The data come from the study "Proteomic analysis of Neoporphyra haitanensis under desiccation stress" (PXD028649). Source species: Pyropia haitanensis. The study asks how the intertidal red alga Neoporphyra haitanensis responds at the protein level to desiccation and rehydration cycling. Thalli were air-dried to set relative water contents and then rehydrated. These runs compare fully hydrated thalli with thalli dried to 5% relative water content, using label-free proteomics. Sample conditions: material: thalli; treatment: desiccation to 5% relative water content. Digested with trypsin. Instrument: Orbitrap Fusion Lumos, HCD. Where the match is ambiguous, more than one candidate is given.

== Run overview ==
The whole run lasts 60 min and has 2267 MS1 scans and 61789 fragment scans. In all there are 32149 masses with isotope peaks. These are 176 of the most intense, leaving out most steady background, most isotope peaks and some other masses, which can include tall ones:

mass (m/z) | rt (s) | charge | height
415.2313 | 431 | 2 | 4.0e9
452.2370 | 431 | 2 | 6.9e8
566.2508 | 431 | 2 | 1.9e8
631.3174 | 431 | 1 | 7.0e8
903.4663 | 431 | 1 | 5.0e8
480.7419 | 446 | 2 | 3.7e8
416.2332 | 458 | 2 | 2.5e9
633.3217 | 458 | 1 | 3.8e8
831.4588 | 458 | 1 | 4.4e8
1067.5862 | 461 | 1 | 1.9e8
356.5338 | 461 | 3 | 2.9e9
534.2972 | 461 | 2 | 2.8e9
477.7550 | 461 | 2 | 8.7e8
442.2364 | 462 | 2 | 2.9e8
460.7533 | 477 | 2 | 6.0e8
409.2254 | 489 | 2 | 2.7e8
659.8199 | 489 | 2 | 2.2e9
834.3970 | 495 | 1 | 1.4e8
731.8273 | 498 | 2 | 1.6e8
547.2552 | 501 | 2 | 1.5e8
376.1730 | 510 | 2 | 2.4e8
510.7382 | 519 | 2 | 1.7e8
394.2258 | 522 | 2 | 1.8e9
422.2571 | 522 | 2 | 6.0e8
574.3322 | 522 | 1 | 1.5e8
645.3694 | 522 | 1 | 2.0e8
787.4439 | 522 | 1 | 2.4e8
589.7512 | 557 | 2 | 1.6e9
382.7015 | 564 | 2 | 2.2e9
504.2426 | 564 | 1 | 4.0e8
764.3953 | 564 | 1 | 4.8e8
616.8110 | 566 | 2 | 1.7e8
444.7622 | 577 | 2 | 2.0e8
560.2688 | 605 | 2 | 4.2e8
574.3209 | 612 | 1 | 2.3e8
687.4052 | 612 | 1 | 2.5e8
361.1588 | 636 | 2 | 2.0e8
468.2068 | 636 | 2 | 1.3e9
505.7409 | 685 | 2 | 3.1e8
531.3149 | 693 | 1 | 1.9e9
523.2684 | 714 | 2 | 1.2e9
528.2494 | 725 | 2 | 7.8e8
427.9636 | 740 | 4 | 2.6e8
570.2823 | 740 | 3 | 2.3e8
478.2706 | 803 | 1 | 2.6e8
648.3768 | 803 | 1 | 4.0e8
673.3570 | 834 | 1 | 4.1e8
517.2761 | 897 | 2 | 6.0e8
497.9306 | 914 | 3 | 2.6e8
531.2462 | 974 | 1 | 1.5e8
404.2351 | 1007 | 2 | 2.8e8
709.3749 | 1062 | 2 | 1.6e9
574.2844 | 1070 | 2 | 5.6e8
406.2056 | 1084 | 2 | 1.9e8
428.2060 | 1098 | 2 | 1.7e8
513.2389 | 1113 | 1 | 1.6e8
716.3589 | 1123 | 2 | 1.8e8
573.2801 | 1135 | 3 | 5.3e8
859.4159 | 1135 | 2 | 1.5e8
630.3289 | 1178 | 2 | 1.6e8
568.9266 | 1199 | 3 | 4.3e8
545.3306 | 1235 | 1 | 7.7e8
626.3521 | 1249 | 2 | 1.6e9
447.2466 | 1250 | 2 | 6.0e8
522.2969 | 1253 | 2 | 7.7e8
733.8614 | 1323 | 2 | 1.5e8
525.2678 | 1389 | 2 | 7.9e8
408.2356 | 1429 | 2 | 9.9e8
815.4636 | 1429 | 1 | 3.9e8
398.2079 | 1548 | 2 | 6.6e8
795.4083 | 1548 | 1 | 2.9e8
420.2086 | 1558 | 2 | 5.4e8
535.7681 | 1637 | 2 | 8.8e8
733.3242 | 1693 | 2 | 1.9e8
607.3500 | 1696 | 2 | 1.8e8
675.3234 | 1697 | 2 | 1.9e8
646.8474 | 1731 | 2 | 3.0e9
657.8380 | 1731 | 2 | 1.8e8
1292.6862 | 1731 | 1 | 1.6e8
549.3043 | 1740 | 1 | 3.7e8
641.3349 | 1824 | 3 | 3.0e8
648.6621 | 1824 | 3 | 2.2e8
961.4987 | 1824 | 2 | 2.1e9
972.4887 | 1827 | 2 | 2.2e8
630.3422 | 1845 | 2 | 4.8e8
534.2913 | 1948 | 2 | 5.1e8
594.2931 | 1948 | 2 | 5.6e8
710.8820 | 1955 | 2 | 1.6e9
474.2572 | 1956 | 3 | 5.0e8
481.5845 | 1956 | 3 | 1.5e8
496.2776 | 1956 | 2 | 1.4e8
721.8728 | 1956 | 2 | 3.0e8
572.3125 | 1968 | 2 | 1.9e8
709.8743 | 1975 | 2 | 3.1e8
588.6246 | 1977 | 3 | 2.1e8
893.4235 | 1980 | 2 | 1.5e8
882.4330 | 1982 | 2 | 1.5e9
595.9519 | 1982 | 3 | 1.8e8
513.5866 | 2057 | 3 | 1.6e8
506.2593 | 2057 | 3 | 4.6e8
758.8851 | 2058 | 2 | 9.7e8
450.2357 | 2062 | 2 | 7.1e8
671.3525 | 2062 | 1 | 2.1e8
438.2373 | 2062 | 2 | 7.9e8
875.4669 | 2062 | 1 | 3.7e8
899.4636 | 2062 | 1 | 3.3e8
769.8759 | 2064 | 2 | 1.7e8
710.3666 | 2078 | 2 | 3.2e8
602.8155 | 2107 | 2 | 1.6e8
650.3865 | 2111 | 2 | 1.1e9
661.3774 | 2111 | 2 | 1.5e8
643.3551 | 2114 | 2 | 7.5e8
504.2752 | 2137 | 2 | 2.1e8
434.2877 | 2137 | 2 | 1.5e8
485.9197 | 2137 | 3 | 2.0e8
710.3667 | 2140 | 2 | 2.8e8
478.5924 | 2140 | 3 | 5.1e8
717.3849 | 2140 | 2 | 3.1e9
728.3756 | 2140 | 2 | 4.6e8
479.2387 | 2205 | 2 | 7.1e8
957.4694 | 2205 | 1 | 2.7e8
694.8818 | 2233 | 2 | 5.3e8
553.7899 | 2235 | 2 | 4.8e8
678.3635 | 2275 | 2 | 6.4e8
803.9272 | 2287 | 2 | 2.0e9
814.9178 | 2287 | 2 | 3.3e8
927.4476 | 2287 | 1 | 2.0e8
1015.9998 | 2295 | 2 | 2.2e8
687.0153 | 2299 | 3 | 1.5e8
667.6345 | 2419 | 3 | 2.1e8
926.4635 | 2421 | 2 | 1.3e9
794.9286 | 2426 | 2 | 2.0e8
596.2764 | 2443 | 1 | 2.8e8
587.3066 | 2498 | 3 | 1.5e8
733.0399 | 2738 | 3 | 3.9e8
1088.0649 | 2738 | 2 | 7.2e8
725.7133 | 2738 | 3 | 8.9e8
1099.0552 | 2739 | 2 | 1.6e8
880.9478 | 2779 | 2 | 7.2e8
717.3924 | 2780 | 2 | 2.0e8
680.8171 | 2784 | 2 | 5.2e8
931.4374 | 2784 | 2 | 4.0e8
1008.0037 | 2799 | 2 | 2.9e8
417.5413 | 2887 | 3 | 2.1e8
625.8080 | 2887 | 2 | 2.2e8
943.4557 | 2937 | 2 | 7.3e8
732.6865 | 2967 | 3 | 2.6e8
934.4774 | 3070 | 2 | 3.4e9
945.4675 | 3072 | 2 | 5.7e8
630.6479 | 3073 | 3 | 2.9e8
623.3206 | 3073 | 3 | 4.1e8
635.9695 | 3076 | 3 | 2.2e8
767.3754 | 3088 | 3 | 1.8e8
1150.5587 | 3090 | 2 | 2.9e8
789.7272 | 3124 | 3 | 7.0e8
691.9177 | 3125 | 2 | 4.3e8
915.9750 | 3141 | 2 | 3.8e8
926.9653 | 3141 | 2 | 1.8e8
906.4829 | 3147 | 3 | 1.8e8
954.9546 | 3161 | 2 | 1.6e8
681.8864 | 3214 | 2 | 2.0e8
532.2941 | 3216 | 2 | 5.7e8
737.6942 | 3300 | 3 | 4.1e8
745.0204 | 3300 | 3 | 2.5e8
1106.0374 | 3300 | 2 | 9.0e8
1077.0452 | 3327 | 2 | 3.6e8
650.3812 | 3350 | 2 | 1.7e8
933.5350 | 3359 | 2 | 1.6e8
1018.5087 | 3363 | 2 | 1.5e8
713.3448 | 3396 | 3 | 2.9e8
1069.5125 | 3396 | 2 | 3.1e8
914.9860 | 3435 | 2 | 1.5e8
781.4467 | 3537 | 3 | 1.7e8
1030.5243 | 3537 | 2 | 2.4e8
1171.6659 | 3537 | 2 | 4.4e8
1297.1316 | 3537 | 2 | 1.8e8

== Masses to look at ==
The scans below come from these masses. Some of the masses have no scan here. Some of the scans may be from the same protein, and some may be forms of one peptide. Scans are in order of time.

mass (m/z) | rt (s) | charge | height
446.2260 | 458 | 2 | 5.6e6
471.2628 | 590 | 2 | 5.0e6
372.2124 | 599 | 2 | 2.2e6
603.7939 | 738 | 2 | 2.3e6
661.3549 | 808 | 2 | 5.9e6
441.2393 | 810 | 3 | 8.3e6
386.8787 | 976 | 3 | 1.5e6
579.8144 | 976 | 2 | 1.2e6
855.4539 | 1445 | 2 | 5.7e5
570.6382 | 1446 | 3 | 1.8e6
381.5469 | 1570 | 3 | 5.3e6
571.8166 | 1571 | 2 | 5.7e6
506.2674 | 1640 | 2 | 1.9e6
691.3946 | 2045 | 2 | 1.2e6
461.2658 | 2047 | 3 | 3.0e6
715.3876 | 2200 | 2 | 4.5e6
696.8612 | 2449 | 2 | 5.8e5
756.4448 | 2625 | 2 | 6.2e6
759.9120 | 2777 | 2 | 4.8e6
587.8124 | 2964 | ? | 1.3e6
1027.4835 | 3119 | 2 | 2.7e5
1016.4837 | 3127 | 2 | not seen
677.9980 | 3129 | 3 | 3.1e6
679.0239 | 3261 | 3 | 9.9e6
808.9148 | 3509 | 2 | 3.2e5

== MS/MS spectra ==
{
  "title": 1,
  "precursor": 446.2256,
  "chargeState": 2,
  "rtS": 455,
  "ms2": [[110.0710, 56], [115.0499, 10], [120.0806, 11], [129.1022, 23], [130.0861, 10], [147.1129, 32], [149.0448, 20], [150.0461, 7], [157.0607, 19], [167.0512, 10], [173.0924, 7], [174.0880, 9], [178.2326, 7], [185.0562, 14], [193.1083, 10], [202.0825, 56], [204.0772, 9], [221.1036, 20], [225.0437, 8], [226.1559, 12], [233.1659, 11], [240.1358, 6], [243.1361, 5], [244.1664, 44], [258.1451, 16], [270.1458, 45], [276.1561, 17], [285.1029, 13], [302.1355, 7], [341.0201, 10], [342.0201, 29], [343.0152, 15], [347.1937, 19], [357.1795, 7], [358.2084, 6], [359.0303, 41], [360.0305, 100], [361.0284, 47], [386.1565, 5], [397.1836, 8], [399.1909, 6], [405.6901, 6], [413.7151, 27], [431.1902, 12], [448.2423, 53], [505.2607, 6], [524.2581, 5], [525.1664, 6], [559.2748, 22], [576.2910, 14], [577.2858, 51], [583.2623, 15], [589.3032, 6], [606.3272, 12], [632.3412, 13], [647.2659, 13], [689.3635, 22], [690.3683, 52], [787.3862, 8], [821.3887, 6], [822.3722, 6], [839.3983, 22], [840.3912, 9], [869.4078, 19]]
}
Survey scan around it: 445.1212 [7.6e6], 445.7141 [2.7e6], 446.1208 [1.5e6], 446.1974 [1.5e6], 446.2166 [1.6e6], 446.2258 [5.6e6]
Ranking:
  SNIETAEK	0.99
Explained peaks: 147.1129 y1; 276.1561 y2; 347.1937 y3; 448.2423 y4; 577.2858 y5; 690.3683 y6; 202.0825 b2; 129.1022 y1-H2O; 130.0861 y1-NH3; 258.1451 y2-H2O; 559.2748 y5-H2O; 787.3862 y7-NH3; 185.0562 b2-NH3; 174.0880 a2; 302.1355 internal ETA; 357.1795 internal NIE

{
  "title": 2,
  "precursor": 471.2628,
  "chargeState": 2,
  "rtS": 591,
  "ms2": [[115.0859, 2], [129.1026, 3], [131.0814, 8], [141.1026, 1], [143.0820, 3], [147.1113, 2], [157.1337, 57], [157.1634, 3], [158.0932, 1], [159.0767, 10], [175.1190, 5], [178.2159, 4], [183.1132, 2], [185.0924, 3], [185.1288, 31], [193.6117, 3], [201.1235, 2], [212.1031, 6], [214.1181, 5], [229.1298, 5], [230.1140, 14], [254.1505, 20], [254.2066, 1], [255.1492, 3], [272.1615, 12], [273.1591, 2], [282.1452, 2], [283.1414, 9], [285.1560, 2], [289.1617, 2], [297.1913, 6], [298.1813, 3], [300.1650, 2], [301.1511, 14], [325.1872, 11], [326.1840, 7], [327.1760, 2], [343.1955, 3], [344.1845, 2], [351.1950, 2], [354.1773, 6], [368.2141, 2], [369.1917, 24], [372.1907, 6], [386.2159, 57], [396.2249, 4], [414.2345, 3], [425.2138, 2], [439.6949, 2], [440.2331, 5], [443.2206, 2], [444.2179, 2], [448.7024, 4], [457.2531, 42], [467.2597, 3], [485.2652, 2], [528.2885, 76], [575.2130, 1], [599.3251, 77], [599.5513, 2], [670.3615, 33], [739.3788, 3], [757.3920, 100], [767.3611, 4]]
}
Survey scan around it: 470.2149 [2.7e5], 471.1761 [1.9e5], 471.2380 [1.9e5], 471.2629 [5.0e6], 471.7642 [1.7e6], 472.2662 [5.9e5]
Ranking:
  AAVTAAGGAPR	0.99
Explained peaks: 175.1190 y1; 457.2531 y5; 229.1298 y5++; 528.2885 y6; 300.1650 y7++; 143.0820 b2; 343.1955 b4; 414.2345 b5; 485.2652 b6; 599.3251 b8; 670.3615 b9; 158.0932 y1-NH3; 255.1492 y2-NH3; 326.1840 y3-NH3; 440.2331 y5-NH3; 325.1872 b4-H2O; 396.2249 b5-H2O; 467.2597 b6-H2O; 115.0859 a2; 254.1505 internal AVT-H2O; 272.1615 internal AVT; 283.1414 internal GGAP; 301.1511 internal TAAG

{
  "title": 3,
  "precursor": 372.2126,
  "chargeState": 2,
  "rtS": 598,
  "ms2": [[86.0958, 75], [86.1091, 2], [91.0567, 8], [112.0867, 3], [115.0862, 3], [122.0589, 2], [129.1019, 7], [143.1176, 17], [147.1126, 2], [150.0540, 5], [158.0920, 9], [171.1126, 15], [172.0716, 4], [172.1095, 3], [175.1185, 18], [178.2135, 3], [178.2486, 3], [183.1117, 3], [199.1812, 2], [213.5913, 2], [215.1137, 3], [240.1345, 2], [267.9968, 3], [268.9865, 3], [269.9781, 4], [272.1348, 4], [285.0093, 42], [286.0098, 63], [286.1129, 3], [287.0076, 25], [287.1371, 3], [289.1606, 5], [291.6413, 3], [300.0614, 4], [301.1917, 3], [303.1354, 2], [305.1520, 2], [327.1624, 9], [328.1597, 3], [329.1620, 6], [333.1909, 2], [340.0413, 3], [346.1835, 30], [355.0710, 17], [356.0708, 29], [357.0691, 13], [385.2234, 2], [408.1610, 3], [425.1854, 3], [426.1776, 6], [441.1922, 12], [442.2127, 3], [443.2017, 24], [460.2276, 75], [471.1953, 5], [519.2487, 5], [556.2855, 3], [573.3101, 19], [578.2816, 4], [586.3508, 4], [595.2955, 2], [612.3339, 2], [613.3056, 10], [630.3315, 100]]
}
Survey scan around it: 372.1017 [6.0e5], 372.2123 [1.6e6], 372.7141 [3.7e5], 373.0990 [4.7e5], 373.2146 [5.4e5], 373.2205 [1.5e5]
Ranking:
  IGINGGGR	0.98
Explained peaks: 175.1185 y1; 289.1606 y3; 346.1835 y4; 460.2276 y5; 573.3101 y6; 630.3315 y7; 171.1126 b2; 158.0920 y1-NH3; 215.1137 y2-NH3; 272.1348 y3-NH3; 443.2017 y5-NH3; 556.2855 y6-NH3; 613.3056 y7-NH3; 143.1176 a2; 172.0716 internal NG; 286.1129 internal NGGG; 86.0958 imm. L/I; 112.0867 imm. R-NH3

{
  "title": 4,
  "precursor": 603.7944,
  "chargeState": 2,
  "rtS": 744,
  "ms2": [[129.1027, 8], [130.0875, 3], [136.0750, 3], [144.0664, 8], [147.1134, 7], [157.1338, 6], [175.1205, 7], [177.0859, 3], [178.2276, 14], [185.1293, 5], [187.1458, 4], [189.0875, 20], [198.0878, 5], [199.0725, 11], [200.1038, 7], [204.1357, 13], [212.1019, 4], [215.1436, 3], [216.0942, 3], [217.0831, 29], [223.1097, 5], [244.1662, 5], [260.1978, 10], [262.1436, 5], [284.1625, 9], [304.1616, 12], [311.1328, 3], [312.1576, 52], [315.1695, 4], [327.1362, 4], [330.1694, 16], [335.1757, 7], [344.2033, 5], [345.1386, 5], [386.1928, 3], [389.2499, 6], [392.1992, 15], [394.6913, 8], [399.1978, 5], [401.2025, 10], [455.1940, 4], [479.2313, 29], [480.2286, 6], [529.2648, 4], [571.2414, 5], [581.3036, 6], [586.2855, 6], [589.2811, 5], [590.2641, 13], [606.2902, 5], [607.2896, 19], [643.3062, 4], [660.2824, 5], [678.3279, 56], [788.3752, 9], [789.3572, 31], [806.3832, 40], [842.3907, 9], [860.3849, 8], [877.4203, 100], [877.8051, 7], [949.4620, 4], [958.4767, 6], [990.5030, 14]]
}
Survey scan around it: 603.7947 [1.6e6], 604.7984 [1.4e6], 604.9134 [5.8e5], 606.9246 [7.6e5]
Ranking:
  DTIAQAQSGMGK	0.99
Explained peaks: 147.1134 y1; 204.1357 y2; 335.1757 y3; 392.1992 y4; 479.2313 y5; 607.2896 y6; 678.3279 y7; 806.3832 y8; 877.4203 y9; 990.5030 y10; 217.0831 b2; 330.1694 b3; 401.2025 b4; 529.2648 b5; 129.1027 y1-H2O; 130.0875 y1-NH3; 589.2811 y6-H2O; 590.2641 y6-NH3; 788.3752 y8-H2O; 789.3572 y8-NH3; 394.6913 y8-H2O++; 860.3849 y9-NH3; 199.0725 b2-H2O; 312.1576 b3-H2O; 189.0875 a2; 157.1338 internal IA-CO; 185.1293 internal IA; 200.1038 internal AQ; 399.1978 internal AQAQ

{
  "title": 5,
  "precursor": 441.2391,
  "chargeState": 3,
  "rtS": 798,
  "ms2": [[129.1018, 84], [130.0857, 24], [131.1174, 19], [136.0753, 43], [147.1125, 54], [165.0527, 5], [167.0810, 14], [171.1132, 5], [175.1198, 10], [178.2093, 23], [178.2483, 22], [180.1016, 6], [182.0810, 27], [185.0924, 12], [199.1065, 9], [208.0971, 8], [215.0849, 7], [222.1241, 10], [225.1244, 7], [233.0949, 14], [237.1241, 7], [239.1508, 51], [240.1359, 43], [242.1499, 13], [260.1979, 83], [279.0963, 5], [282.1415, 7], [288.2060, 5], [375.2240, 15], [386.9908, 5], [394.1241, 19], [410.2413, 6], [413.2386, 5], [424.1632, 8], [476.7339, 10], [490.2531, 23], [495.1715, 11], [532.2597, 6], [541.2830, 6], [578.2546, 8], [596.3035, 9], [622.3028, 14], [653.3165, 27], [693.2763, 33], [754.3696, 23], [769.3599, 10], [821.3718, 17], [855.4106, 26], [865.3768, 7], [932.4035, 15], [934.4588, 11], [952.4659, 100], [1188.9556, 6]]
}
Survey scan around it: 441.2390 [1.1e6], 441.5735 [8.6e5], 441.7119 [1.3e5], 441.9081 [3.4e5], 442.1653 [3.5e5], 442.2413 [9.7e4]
Ranking:
  LQKPTTYDDIK	0.99
Explained peaks: 147.1125 y1; 260.1979 y2; 375.2240 y3; 490.2531 y4; 653.3165 y5; 754.3696 y6; 855.4106 y7; 952.4659 y8; 476.7339 y8++; 242.1499 b2; 129.1018 y1-H2O; 130.0857 y1-NH3; 934.4588 y8-H2O; 596.3035 y10-NH3++; 225.1244 b2-NH3; 171.1132 internal PT-CO; 199.1065 internal PT; 279.0963 internal YD; 394.1241 internal YDD; 495.1715 internal TYDD; 693.2763 internal PTTYDD; 136.0753 imm. Y

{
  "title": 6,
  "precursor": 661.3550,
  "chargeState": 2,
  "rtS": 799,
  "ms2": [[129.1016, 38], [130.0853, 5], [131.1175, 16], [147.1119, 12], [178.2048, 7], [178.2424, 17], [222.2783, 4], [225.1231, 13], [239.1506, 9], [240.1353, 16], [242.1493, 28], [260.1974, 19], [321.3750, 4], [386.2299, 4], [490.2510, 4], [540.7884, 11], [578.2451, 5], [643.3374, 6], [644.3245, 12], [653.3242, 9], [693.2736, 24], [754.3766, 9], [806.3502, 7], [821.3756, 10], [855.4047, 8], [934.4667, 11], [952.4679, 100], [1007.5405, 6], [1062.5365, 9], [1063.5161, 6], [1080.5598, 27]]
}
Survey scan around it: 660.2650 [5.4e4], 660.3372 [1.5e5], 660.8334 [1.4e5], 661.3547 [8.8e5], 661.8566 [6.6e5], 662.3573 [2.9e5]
The same neutral mass as scan 5, at another charge and at about the same time. The peaks in common include that scan's b2, y1, y2, y4, y5, y6, y7 and y8.
Ranking:
  LQKPTTYDDIK	0.99
Explained peaks: 147.1119 y1; 260.1974 y2; 490.2510 y4; 653.3242 y5; 754.3766 y6; 855.4047 y7; 952.4679 y8; 1080.5598 y9; 540.7884 y9++; 242.1493 b2; 129.1016 y1-H2O; 130.0853 y1-NH3; 934.4667 y8-H2O; 1062.5365 y9-H2O; 1063.5161 y9-NH3; 225.1231 b2-NH3; 578.2451 internal PTTYD; 693.2736 internal PTTYDD

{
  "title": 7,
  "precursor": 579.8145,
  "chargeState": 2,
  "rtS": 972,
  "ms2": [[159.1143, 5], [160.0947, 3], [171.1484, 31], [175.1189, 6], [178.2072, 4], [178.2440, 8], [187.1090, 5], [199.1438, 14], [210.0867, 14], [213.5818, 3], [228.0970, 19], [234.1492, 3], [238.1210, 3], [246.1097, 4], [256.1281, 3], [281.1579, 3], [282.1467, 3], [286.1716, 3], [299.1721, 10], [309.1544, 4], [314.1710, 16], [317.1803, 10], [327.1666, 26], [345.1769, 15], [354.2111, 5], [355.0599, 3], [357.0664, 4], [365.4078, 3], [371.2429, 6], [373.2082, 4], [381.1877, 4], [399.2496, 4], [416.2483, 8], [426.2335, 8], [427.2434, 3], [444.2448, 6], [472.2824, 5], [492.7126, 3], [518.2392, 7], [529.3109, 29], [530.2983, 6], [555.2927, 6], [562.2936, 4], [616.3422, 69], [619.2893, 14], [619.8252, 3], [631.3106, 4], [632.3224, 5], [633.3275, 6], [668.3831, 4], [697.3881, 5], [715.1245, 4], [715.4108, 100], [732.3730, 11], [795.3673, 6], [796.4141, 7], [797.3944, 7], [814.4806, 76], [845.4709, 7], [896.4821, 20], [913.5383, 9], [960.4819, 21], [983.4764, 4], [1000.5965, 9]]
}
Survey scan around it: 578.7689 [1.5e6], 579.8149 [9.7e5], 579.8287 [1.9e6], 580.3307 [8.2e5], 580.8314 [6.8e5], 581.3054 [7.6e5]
Ranking:
  VVDLITHM(ox)SK	0.99
Explained peaks: 234.1492 y2; 381.1877 y3; 518.2392 y4; 619.2893 y5; 732.3730 y6; 845.4709 y7; 960.4819 y8; 199.1438 b2; 314.1710 b3; 317.1803 y3-CH4SO; 555.2927 y5-CH4SO; 896.4821 y8-CH4SO; 171.1484 a2; 286.1716 a3

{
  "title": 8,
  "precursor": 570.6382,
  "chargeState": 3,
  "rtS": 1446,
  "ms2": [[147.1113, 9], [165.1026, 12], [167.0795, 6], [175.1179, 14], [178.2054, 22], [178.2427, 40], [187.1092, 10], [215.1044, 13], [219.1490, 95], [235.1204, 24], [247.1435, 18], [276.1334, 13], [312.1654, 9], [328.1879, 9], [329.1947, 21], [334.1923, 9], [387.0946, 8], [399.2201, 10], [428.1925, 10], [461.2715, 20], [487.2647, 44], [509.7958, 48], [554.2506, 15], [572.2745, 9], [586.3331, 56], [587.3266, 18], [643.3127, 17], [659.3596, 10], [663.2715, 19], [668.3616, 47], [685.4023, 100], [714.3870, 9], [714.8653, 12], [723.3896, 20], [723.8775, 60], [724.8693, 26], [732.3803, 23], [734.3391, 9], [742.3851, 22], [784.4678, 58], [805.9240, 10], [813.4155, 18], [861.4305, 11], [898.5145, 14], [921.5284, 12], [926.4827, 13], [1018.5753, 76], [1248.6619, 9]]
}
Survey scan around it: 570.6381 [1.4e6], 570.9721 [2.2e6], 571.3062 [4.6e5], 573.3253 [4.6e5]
Ranking:
  VFQSETPHVVVGTPGR	0.99
Explained peaks: 175.1179 y1; 329.1947 y3; 165.1026 y3++; 487.2647 y5; 586.3331 y6; 685.4023 y7; 784.4678 y8; 921.5284 y9; 461.2715 y9++; 1018.5753 y10; 509.7958 y10++; 1248.6619 y12; 668.3616 y13++; 732.3803 y14++; 805.9240 y15++; 247.1435 b2; 312.1654 y3-NH3; 334.1923 y7-H2O++; 659.3596 y13-H2O++; 723.3896 y14-H2O++; 723.8775 y14-NH3++; 219.1490 a2; 235.1204 internal PH; 276.1334 internal FQ

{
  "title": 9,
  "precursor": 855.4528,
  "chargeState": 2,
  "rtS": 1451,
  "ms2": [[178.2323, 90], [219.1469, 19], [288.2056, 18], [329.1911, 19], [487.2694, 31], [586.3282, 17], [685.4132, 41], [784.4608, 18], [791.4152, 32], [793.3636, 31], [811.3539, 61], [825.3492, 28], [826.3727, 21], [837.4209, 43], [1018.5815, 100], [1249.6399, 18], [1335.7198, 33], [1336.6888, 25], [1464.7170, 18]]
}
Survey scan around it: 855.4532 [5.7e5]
The same neutral mass as scan 8, at another charge and at about the same time. Shared peaks include scan 8's y3, y5, y6, y8 and y10.
Ranking:
  VFQSETPHVVVGTPGR	0.90
Explained peaks: 329.1911 y3; 487.2694 y5; 586.3282 y6; 784.4608 y8; 1018.5815 y10; 1335.7198 y13; 219.1469 a2

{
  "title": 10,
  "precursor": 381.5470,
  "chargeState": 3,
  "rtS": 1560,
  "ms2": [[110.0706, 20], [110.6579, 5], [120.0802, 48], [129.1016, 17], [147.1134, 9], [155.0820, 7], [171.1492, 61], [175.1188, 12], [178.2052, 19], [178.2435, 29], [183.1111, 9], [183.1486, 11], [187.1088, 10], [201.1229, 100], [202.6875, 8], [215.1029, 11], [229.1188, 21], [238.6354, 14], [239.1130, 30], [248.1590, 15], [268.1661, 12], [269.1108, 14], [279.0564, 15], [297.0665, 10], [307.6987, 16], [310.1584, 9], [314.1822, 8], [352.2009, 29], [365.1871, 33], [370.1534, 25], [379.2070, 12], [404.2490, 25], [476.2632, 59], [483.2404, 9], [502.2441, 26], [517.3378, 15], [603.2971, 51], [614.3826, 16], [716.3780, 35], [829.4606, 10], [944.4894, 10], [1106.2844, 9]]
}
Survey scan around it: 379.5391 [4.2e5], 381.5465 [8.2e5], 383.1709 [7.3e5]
Compared with scan 7, the neutral mass is about 16.00 Da lighter. Shifted by that mass: that scan's y3 to 365.1871, y4 to 502.2441, y5 to 603.2971, y6 to 716.3780, y7 to 829.4606.
Ranking:
  VVDLITHMSK	0.99
Explained peaks: 147.1134 y1; 365.1871 y3; 502.2441 y4; 603.2971 y5; 716.3780 y6; 829.4606 y7; 944.4894 y8; 129.1016 y1-H2O; 171.1492 a2; 352.2009 internal ITH; 370.1534 internal THM; 483.2404 internal ITHM; 110.0706 imm. H

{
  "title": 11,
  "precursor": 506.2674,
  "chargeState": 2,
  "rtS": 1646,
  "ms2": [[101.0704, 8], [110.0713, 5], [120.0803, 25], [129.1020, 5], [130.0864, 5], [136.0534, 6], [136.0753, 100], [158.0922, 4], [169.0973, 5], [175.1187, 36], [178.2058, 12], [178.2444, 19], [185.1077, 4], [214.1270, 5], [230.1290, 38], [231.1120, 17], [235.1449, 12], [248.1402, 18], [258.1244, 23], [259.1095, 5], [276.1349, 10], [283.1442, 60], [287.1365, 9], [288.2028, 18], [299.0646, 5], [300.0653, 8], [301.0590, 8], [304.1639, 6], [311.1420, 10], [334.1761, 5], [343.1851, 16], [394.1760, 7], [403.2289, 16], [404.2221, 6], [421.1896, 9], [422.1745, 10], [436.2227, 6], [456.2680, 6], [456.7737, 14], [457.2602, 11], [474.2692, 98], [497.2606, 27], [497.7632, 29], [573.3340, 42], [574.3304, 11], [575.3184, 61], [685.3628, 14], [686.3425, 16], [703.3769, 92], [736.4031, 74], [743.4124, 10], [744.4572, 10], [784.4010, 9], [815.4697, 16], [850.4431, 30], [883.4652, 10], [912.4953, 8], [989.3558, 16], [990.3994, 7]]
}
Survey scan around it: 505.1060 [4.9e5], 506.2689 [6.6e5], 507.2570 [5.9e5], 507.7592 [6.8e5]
Ranking:
  QFYVAVER	0.99
Explained peaks: 175.1187 y1; 304.1639 y2; 403.2289 y3; 474.2692 y4; 573.3340 y5; 736.4031 y6; 883.4652 y7; 276.1349 b2; 158.0922 y1-NH3; 287.1365 y2-NH3; 258.1244 b2-H2O; 259.1095 b2-NH3; 421.1896 b3-H2O; 422.1745 b3-NH3; 101.0704 a1; 248.1402 a2; 497.2606 prec-H2O++; 497.7632 prec-NH3++; 283.1442 internal FY-CO; 311.1420 internal FY; 334.1761 internal YVA; 120.0803 imm. F; 136.0753 imm. Y

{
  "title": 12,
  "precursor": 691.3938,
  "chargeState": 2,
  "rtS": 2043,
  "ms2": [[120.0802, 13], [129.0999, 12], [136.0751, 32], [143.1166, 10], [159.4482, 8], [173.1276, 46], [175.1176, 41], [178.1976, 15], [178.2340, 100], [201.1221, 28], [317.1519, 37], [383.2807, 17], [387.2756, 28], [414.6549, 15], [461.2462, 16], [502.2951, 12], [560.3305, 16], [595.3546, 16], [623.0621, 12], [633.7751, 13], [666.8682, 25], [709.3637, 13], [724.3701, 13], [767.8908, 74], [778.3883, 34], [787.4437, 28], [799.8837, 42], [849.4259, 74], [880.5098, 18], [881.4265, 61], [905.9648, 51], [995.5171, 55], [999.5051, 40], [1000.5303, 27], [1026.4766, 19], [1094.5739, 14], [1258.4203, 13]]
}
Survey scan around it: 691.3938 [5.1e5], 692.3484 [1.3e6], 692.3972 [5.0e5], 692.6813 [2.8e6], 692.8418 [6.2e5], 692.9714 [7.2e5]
Ranking:
  LLRPDVADDVLR	0.99
Explained peaks: 175.1176 y1; 387.2756 y3; 502.2951 y4; 787.4437 y7; 999.5051 y9; 383.2807 b3; 595.3546 b5; 995.5171 b9; 1094.5739 b10

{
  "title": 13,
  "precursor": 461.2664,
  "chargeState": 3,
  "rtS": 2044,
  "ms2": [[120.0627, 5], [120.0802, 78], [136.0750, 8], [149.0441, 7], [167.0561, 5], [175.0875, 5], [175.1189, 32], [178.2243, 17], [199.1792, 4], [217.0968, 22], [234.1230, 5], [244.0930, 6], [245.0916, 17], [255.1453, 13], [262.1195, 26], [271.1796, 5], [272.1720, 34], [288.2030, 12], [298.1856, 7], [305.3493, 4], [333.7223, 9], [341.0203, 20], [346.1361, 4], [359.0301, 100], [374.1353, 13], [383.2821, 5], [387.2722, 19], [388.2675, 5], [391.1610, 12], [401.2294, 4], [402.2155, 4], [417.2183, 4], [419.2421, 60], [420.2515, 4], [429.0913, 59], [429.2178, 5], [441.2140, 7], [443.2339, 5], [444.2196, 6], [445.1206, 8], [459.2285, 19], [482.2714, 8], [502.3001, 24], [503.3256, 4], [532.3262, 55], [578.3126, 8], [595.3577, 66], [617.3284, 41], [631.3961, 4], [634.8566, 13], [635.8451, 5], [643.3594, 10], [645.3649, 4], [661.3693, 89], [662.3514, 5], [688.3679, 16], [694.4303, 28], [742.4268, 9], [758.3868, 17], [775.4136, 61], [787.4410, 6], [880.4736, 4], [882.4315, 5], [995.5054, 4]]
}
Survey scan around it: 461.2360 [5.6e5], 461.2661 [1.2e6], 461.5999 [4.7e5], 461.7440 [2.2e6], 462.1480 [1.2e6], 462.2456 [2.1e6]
Same neutral mass as scan 12, at another charge and at about the same time. The peaks in common include scan 12's b3, b5, b9, y1, y3, y4 and y7.
Ranking:
  LLRPDVADDVLR	0.99
Explained peaks: 175.1189 y1; 288.2030 y2; 387.2722 y3; 502.3001 y4; 617.3284 y5; 688.3679 y6; 787.4410 y7; 578.3126 y10++; 634.8566 y11++; 383.2821 b3; 595.3577 b5; 298.1856 b5++; 694.4303 b6; 995.5054 b9; 271.1796 y2-NH3; 199.1792 a2; 482.2714 internal LRPD

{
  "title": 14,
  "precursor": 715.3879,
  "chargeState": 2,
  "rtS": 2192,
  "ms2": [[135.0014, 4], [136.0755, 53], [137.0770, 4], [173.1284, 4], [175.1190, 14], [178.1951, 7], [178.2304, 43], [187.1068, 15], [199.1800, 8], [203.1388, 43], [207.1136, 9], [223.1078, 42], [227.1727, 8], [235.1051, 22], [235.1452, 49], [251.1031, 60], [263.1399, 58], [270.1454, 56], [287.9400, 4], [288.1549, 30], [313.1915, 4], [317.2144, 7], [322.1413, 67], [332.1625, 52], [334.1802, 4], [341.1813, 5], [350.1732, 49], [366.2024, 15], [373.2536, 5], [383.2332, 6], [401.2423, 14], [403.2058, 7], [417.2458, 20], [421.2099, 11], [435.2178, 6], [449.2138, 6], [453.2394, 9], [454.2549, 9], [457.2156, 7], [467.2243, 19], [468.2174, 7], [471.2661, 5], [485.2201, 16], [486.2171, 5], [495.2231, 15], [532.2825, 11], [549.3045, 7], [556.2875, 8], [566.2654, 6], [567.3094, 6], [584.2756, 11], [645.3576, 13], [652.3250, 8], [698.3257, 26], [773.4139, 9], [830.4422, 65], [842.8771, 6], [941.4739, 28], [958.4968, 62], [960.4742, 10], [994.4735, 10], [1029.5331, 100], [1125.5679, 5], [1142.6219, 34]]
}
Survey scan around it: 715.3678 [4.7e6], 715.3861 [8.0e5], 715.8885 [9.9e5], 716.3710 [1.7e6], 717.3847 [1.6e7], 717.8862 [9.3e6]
Ranking:
  SSILAQGQLDIER	0.99
Explained peaks: 175.1190 y1; 417.2458 y3; 532.2825 y4; 645.3576 y5; 773.4139 y6; 830.4422 y7; 958.4968 y8; 1029.5331 y9; 1142.6219 y10; 288.1549 b3; 401.2423 b4; 941.4739 y8-NH3; 270.1454 b3-H2O; 383.2332 b4-H2O

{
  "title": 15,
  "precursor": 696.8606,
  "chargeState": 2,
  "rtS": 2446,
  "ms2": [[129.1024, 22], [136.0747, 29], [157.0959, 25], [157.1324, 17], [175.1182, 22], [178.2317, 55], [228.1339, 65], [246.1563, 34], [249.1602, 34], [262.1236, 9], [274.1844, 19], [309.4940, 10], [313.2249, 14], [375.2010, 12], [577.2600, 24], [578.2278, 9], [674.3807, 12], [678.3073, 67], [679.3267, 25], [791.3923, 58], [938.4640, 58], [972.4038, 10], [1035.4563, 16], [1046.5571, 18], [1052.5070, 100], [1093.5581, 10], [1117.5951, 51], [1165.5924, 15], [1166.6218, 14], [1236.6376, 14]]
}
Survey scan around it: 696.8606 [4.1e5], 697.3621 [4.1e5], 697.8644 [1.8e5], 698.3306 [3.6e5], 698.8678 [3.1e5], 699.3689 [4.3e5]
Ranking:
  GVAINFITSEDAR	0.99
Explained peaks: 175.1182 y1; 246.1563 y2; 577.2600 y5; 678.3073 y6; 791.3923 y7; 938.4640 y8; 1052.5070 y9; 1165.5924 y10; 1236.6376 y11; 157.0959 b2; 228.1339 b3; 129.1024 a2; 375.2010 internal INF

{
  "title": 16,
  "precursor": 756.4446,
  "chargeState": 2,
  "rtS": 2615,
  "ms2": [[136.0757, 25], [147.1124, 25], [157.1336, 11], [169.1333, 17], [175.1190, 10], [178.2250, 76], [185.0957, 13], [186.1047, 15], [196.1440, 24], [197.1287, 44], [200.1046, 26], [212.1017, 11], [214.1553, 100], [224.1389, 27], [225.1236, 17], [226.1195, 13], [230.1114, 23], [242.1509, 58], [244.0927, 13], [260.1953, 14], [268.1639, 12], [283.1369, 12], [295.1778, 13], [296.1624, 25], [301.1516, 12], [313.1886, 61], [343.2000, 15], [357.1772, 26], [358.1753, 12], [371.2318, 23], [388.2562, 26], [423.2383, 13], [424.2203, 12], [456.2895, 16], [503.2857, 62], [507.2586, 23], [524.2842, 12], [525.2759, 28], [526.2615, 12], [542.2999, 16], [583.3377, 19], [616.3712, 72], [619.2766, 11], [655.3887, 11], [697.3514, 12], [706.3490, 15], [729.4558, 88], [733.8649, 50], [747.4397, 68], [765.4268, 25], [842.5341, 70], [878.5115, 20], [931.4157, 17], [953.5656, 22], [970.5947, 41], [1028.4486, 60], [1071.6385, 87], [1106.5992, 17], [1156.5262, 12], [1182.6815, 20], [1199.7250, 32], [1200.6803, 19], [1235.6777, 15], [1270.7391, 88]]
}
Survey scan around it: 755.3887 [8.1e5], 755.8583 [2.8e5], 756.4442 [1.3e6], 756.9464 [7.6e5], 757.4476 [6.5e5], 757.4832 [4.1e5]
Ranking:
  QLAQTQIIIDQIK	0.99
Explained peaks: 147.1124 y1; 260.1953 y2; 388.2562 y3; 503.2857 y4; 616.3712 y5; 729.4558 y6; 842.5341 y7; 970.5947 y8; 1071.6385 y9; 1270.7391 y11; 242.1509 b2; 313.1886 b3; 542.2999 b5; 371.2318 y3-NH3; 953.5656 y8-NH3; 1182.6815 y10-NH3; 224.1389 b2-H2O; 225.1236 b2-NH3; 295.1778 b3-H2O; 296.1624 b3-NH3; 423.2383 b4-H2O; 424.2203 b4-NH3; 524.2842 b5-H2O; 525.2759 b5-NH3; 765.4268 b7-H2O; 878.5115 b8-H2O; 1106.5992 b10-H2O; 1235.6777 b11-NH3; 214.1553 a2; 747.4397 prec-H2O++; 200.1046 internal AQ; 244.0927 internal DQ; 301.1516 internal AQT; 343.2000 internal TQI; 357.1772 internal IDQ; 358.1753 internal QTQ

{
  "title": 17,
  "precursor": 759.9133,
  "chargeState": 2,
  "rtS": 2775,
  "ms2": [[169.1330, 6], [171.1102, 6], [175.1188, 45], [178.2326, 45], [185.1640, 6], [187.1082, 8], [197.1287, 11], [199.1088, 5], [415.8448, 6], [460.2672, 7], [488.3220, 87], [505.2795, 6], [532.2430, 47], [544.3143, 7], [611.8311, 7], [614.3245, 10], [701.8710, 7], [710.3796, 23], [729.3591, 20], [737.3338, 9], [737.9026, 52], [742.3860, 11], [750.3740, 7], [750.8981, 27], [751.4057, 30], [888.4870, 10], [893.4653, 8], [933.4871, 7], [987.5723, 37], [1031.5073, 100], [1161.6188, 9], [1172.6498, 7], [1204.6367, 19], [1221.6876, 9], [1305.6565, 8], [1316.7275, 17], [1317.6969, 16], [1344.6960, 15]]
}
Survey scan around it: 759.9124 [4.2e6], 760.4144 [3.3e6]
Ranking: unknown

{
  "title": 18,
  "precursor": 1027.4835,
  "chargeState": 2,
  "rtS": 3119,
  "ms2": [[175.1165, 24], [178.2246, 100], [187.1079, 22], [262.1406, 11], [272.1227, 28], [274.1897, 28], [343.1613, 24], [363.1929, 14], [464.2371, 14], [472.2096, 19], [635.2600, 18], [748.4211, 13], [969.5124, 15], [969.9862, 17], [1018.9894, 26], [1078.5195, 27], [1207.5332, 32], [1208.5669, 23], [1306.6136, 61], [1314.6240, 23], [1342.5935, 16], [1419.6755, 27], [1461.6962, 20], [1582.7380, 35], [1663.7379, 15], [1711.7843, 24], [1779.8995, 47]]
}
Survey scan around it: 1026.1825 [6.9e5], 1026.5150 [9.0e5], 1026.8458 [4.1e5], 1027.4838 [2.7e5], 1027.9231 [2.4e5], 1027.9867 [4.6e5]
Ranking:
  DVGAEYIVESTGVFTTTDK, carrying a sodium ion in place of a proton (+21.982 Da) at an undetermined site	0.90
Explained peaks: 262.1406 y2; 363.1929 y3; 464.2371 y4; 1207.5332 y11; 1306.6136 y12; 1419.6755 y13; 1582.7380 y14; 1711.7843 y15; 969.9862 y18++; 272.1227 b3; 343.1613 b4; 472.2096 b5; 635.2600 b6; 1342.5935 b13; 187.1079 a2; 1314.6240 a13; 1018.9894 prec-NH3++

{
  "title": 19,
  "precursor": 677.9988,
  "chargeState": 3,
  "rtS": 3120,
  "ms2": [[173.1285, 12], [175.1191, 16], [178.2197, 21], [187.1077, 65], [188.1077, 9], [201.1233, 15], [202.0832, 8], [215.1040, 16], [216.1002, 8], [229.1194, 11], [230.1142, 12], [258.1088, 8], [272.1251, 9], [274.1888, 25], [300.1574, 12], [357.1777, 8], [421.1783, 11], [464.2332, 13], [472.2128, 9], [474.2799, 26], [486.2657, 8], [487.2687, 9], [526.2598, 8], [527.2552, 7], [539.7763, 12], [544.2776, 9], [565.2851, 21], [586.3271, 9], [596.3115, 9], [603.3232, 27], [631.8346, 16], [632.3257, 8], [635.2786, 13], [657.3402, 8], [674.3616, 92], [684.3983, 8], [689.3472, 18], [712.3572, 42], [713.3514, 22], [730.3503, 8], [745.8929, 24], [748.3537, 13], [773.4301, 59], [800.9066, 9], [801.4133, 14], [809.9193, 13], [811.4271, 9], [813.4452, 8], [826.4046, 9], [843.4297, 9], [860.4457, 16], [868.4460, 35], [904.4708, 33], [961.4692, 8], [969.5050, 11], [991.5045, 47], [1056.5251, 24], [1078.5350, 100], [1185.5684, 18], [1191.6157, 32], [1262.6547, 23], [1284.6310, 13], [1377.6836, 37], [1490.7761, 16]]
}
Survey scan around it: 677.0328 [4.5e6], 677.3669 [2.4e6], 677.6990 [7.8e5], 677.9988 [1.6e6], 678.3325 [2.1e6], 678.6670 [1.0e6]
Compared with scan 18, the neutral mass is about 21.98 Da lighter. Shared peaks include that scan's b3, b5 and y4. Moved by the same mass: that scan's y11 to 1185.5684, y12 to 1284.6310.
Ranking:
  DVGAEYIVESTGVFTTTDK	0.99
Explained peaks: 464.2332 y4; 565.2851 y5; 712.3572 y6; 811.4271 y7; 868.4460 y8; 969.5050 y9; 1056.5251 y10; 1185.5684 y11; 1284.6310 y12; 215.1040 b2; 272.1251 b3; 472.2128 b5; 635.2786 b6; 748.3537 b7; 730.3503 b7-H2O; 187.1077 a2; 258.1088 internal GAE; 357.1777 internal VGAE

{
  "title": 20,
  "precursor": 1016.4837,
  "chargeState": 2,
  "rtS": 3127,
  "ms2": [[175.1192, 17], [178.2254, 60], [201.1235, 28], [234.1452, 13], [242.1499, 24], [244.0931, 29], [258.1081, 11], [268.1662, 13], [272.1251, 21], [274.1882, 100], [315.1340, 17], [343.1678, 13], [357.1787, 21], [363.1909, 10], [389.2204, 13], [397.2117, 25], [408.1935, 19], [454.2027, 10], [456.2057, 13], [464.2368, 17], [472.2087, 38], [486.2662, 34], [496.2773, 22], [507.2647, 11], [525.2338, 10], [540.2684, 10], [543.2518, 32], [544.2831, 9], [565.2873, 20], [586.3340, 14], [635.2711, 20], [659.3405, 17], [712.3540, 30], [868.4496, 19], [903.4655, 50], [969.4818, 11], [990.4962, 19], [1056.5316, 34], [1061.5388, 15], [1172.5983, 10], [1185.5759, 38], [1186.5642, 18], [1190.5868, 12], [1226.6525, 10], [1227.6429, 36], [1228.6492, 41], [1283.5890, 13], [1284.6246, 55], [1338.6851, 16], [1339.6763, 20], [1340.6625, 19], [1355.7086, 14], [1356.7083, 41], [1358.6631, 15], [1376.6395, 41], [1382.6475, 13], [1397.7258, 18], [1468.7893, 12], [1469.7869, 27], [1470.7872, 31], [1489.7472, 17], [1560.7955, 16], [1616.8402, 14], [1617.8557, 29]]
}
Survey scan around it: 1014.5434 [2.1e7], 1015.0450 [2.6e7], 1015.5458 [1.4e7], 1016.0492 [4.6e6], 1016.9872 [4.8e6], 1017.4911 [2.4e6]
The same neutral mass as scan 19, in a different charge state and at about the same time. The peaks in common include that scan's b6, y4, y5, y6, y8, y10, y11 and y12.
Ranking:
  DVGAEYIVESTGVFTTTDK	0.90
Explained peaks: 363.1909 y3; 464.2368 y4; 565.2873 y5; 712.3540 y6; 868.4496 y8; 969.4818 y9; 1056.5316 y10; 1185.5759 y11; 1284.6246 y12; 1397.7258 y13; 1560.7955 y14; 272.1251 b3; 343.1678 b4; 472.2087 b5; 635.2711 b6; 454.2027 b5-H2O; 258.1081 internal GAE; 357.1787 internal VGAE

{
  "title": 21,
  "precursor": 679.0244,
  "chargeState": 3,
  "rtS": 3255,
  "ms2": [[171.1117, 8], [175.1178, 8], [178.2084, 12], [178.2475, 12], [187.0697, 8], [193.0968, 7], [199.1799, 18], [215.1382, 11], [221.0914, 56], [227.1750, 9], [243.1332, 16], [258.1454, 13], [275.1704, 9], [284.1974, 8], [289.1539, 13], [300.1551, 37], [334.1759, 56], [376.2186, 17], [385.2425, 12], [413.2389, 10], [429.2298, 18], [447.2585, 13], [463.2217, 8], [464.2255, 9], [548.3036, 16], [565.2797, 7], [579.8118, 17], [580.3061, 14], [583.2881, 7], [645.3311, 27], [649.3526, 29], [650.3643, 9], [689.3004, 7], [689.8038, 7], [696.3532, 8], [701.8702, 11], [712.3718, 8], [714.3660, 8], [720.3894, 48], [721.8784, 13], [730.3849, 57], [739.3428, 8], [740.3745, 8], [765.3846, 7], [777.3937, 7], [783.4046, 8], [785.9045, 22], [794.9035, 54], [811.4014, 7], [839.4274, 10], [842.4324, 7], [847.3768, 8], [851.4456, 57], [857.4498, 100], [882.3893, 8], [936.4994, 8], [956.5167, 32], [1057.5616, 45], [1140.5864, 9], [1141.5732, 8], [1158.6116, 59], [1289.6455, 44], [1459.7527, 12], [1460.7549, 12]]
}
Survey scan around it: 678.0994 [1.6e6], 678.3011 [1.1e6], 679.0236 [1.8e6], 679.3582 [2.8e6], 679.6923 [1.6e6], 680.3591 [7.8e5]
Ranking:
  YGILEGLMTTVHATTATQK	0.99
Explained peaks: 275.1704 y2; 376.2186 y3; 548.3036 y5; 649.3526 y6; 720.3894 y7; 857.4498 y8; 429.2298 y8++; 956.5167 y9; 1057.5616 y10; 1158.6116 y11; 579.8118 y11++; 1289.6455 y12; 645.3311 y12++; 701.8702 y13++; 1459.7527 y14; 730.3849 y14++; 851.4456 y16++; 936.4994 y18++; 221.0914 b2; 334.1759 b3; 447.2585 b4; 794.9035 b15++; 258.1454 y2-NH3; 839.4274 y8-H2O; 1140.5864 y11-H2O; 1141.5732 y11-NH3; 721.8784 y14-NH3++; 842.4324 y16-H2O++; 785.9045 b15-H2O++; 193.0968 a2; 171.1117 internal GI; 187.0697 internal EG; 199.1799 internal IL-CO; 215.1382 internal LE-CO; 227.1750 internal IL; 243.1332 internal LE; 284.1974 internal GIL; 300.1551 internal LEG; 413.2389 internal GILE; 1460.7549 y14 13C

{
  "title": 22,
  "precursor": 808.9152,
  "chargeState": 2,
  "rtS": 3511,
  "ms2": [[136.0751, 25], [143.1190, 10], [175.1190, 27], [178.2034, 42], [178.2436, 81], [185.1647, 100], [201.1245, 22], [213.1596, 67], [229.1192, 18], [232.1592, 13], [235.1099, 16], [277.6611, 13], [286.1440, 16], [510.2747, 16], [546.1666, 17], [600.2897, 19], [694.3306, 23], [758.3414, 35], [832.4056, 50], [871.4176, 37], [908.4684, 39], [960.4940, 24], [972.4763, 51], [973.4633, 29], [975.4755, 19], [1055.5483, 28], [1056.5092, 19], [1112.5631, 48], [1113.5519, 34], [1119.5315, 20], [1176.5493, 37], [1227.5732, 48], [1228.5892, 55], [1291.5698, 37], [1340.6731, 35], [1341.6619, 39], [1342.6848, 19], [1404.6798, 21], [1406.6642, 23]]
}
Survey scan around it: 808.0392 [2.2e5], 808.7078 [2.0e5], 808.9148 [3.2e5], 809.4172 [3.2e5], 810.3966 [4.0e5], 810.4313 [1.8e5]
Ranking:
  LVIDGFTITM(ox)FGMR	0.65
  LVIDGFTITMFGM(ox)R	0.35
The doubt is over which residue is modified.
Explained peaks, taking the likeliest candidate: 175.1190 y1; 758.3414 y6; 871.4176 y7; 972.4763 y8; 1119.5315 y9; 1176.5493 y10; 1291.5698 y11; 1404.6798 y12; 213.1596 b2; 908.4684 y8-CH4SO; 1112.5631 y10-CH4SO; 1340.6731 y12-CH4SO; 694.3306 y12-NH3++; 185.1647 a2

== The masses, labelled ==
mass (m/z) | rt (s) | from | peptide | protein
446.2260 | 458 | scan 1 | SNIETAEK | atpF
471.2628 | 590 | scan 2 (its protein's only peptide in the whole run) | AAVTAAGGAPR | Uncharacterized protein (A0ACC3BI40) (rests on one peptide)
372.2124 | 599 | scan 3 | IGINGGGR | Uncharacterized protein (A0ACC3CDJ6)
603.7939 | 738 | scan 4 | DTIAQAQSGMGK | Uncharacterized protein (A0ACC3C2I9)
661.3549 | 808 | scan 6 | LQKPTTYDDIK | Uncharacterized protein (A0ACC3CDJ6)
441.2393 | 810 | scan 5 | LQKPTTYDDIK | Uncharacterized protein (A0ACC3CDJ6)
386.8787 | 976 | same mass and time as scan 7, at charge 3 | VVDLITHM(ox)SK | Uncharacterized protein (A0ACC3CDJ6)
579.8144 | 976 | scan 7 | VVDLITHM(ox)SK | Uncharacterized protein (A0ACC3CDJ6)
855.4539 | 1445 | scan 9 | VFQSETPHVVVGTPGR | Uncharacterized protein (A0ACC3C2I9)
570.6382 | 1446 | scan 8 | VFQSETPHVVVGTPGR | Uncharacterized protein (A0ACC3C2I9)
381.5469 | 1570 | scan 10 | VVDLITHMSK | Uncharacterized protein (A0ACC3CDJ6)
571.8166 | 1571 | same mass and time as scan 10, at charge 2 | VVDLITHMSK | Uncharacterized protein (A0ACC3CDJ6)
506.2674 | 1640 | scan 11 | QFYVAVER | Uncharacterized protein (A0ACC3C2I9)
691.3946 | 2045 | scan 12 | LLRPDVADDVLR | Uncharacterized protein (A0ACC3BN27)
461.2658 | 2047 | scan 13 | LLRPDVADDVLR | Uncharacterized protein (A0ACC3BN27)
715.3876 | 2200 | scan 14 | SSILAQGQLDIER | atpF
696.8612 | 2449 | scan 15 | GVAINFITSEDAR | Uncharacterized protein (A0ACC3C2I9)
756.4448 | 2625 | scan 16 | QLAQTQIIIDQIK | atpF
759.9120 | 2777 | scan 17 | unknown | -
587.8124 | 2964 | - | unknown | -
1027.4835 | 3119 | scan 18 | DVGAEYIVESTGVFTTTDK plus a sodium ion in place of a proton (+21.982 Da), site not determined | Uncharacterized protein (A0ACC3CDJ6)
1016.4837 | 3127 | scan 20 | DVGAEYIVESTGVFTTTDK | Uncharacterized protein (A0ACC3CDJ6)
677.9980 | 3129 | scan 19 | DVGAEYIVESTGVFTTTDK | Uncharacterized protein (A0ACC3CDJ6)
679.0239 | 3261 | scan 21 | YGILEGLMTTVHATTATQK | Uncharacterized protein (A0ACC3CDJ6)
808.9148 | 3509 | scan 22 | LVIDGFTITM(ox)FGMR (site uncertain) | Uncharacterized protein (A0ACC3CDJ6)

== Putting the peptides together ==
- Scans 1, 14 and 16: 3 peptides of ATP synthase subunit b, chloroplastic (atpF, Q1XDP3, Pyropia yezoensis). These scans cover residues 87-99, 111-123 and 130-137 of its 183 residues.
- Scans 3, 5, 6, 7, 10, 18, 19, 20, 21 and 22: 6 peptides of Uncharacterized protein (I4F81_010536, A0ACC3CDJ6, Pyropia yezoensis). These scans cover residues 5-12, 66-79, 88-106, 167-185, 248-258 and 323-332 of its 336 residues.
- Scans 4, 8, 9, 11 and 15: 4 peptides of Uncharacterized protein (I4F81_006750, A0ACC3C2I9, Pyropia yezoensis). These scans cover residues 90-101, 165-180, 267-274 and 389-401 of its 425 residues.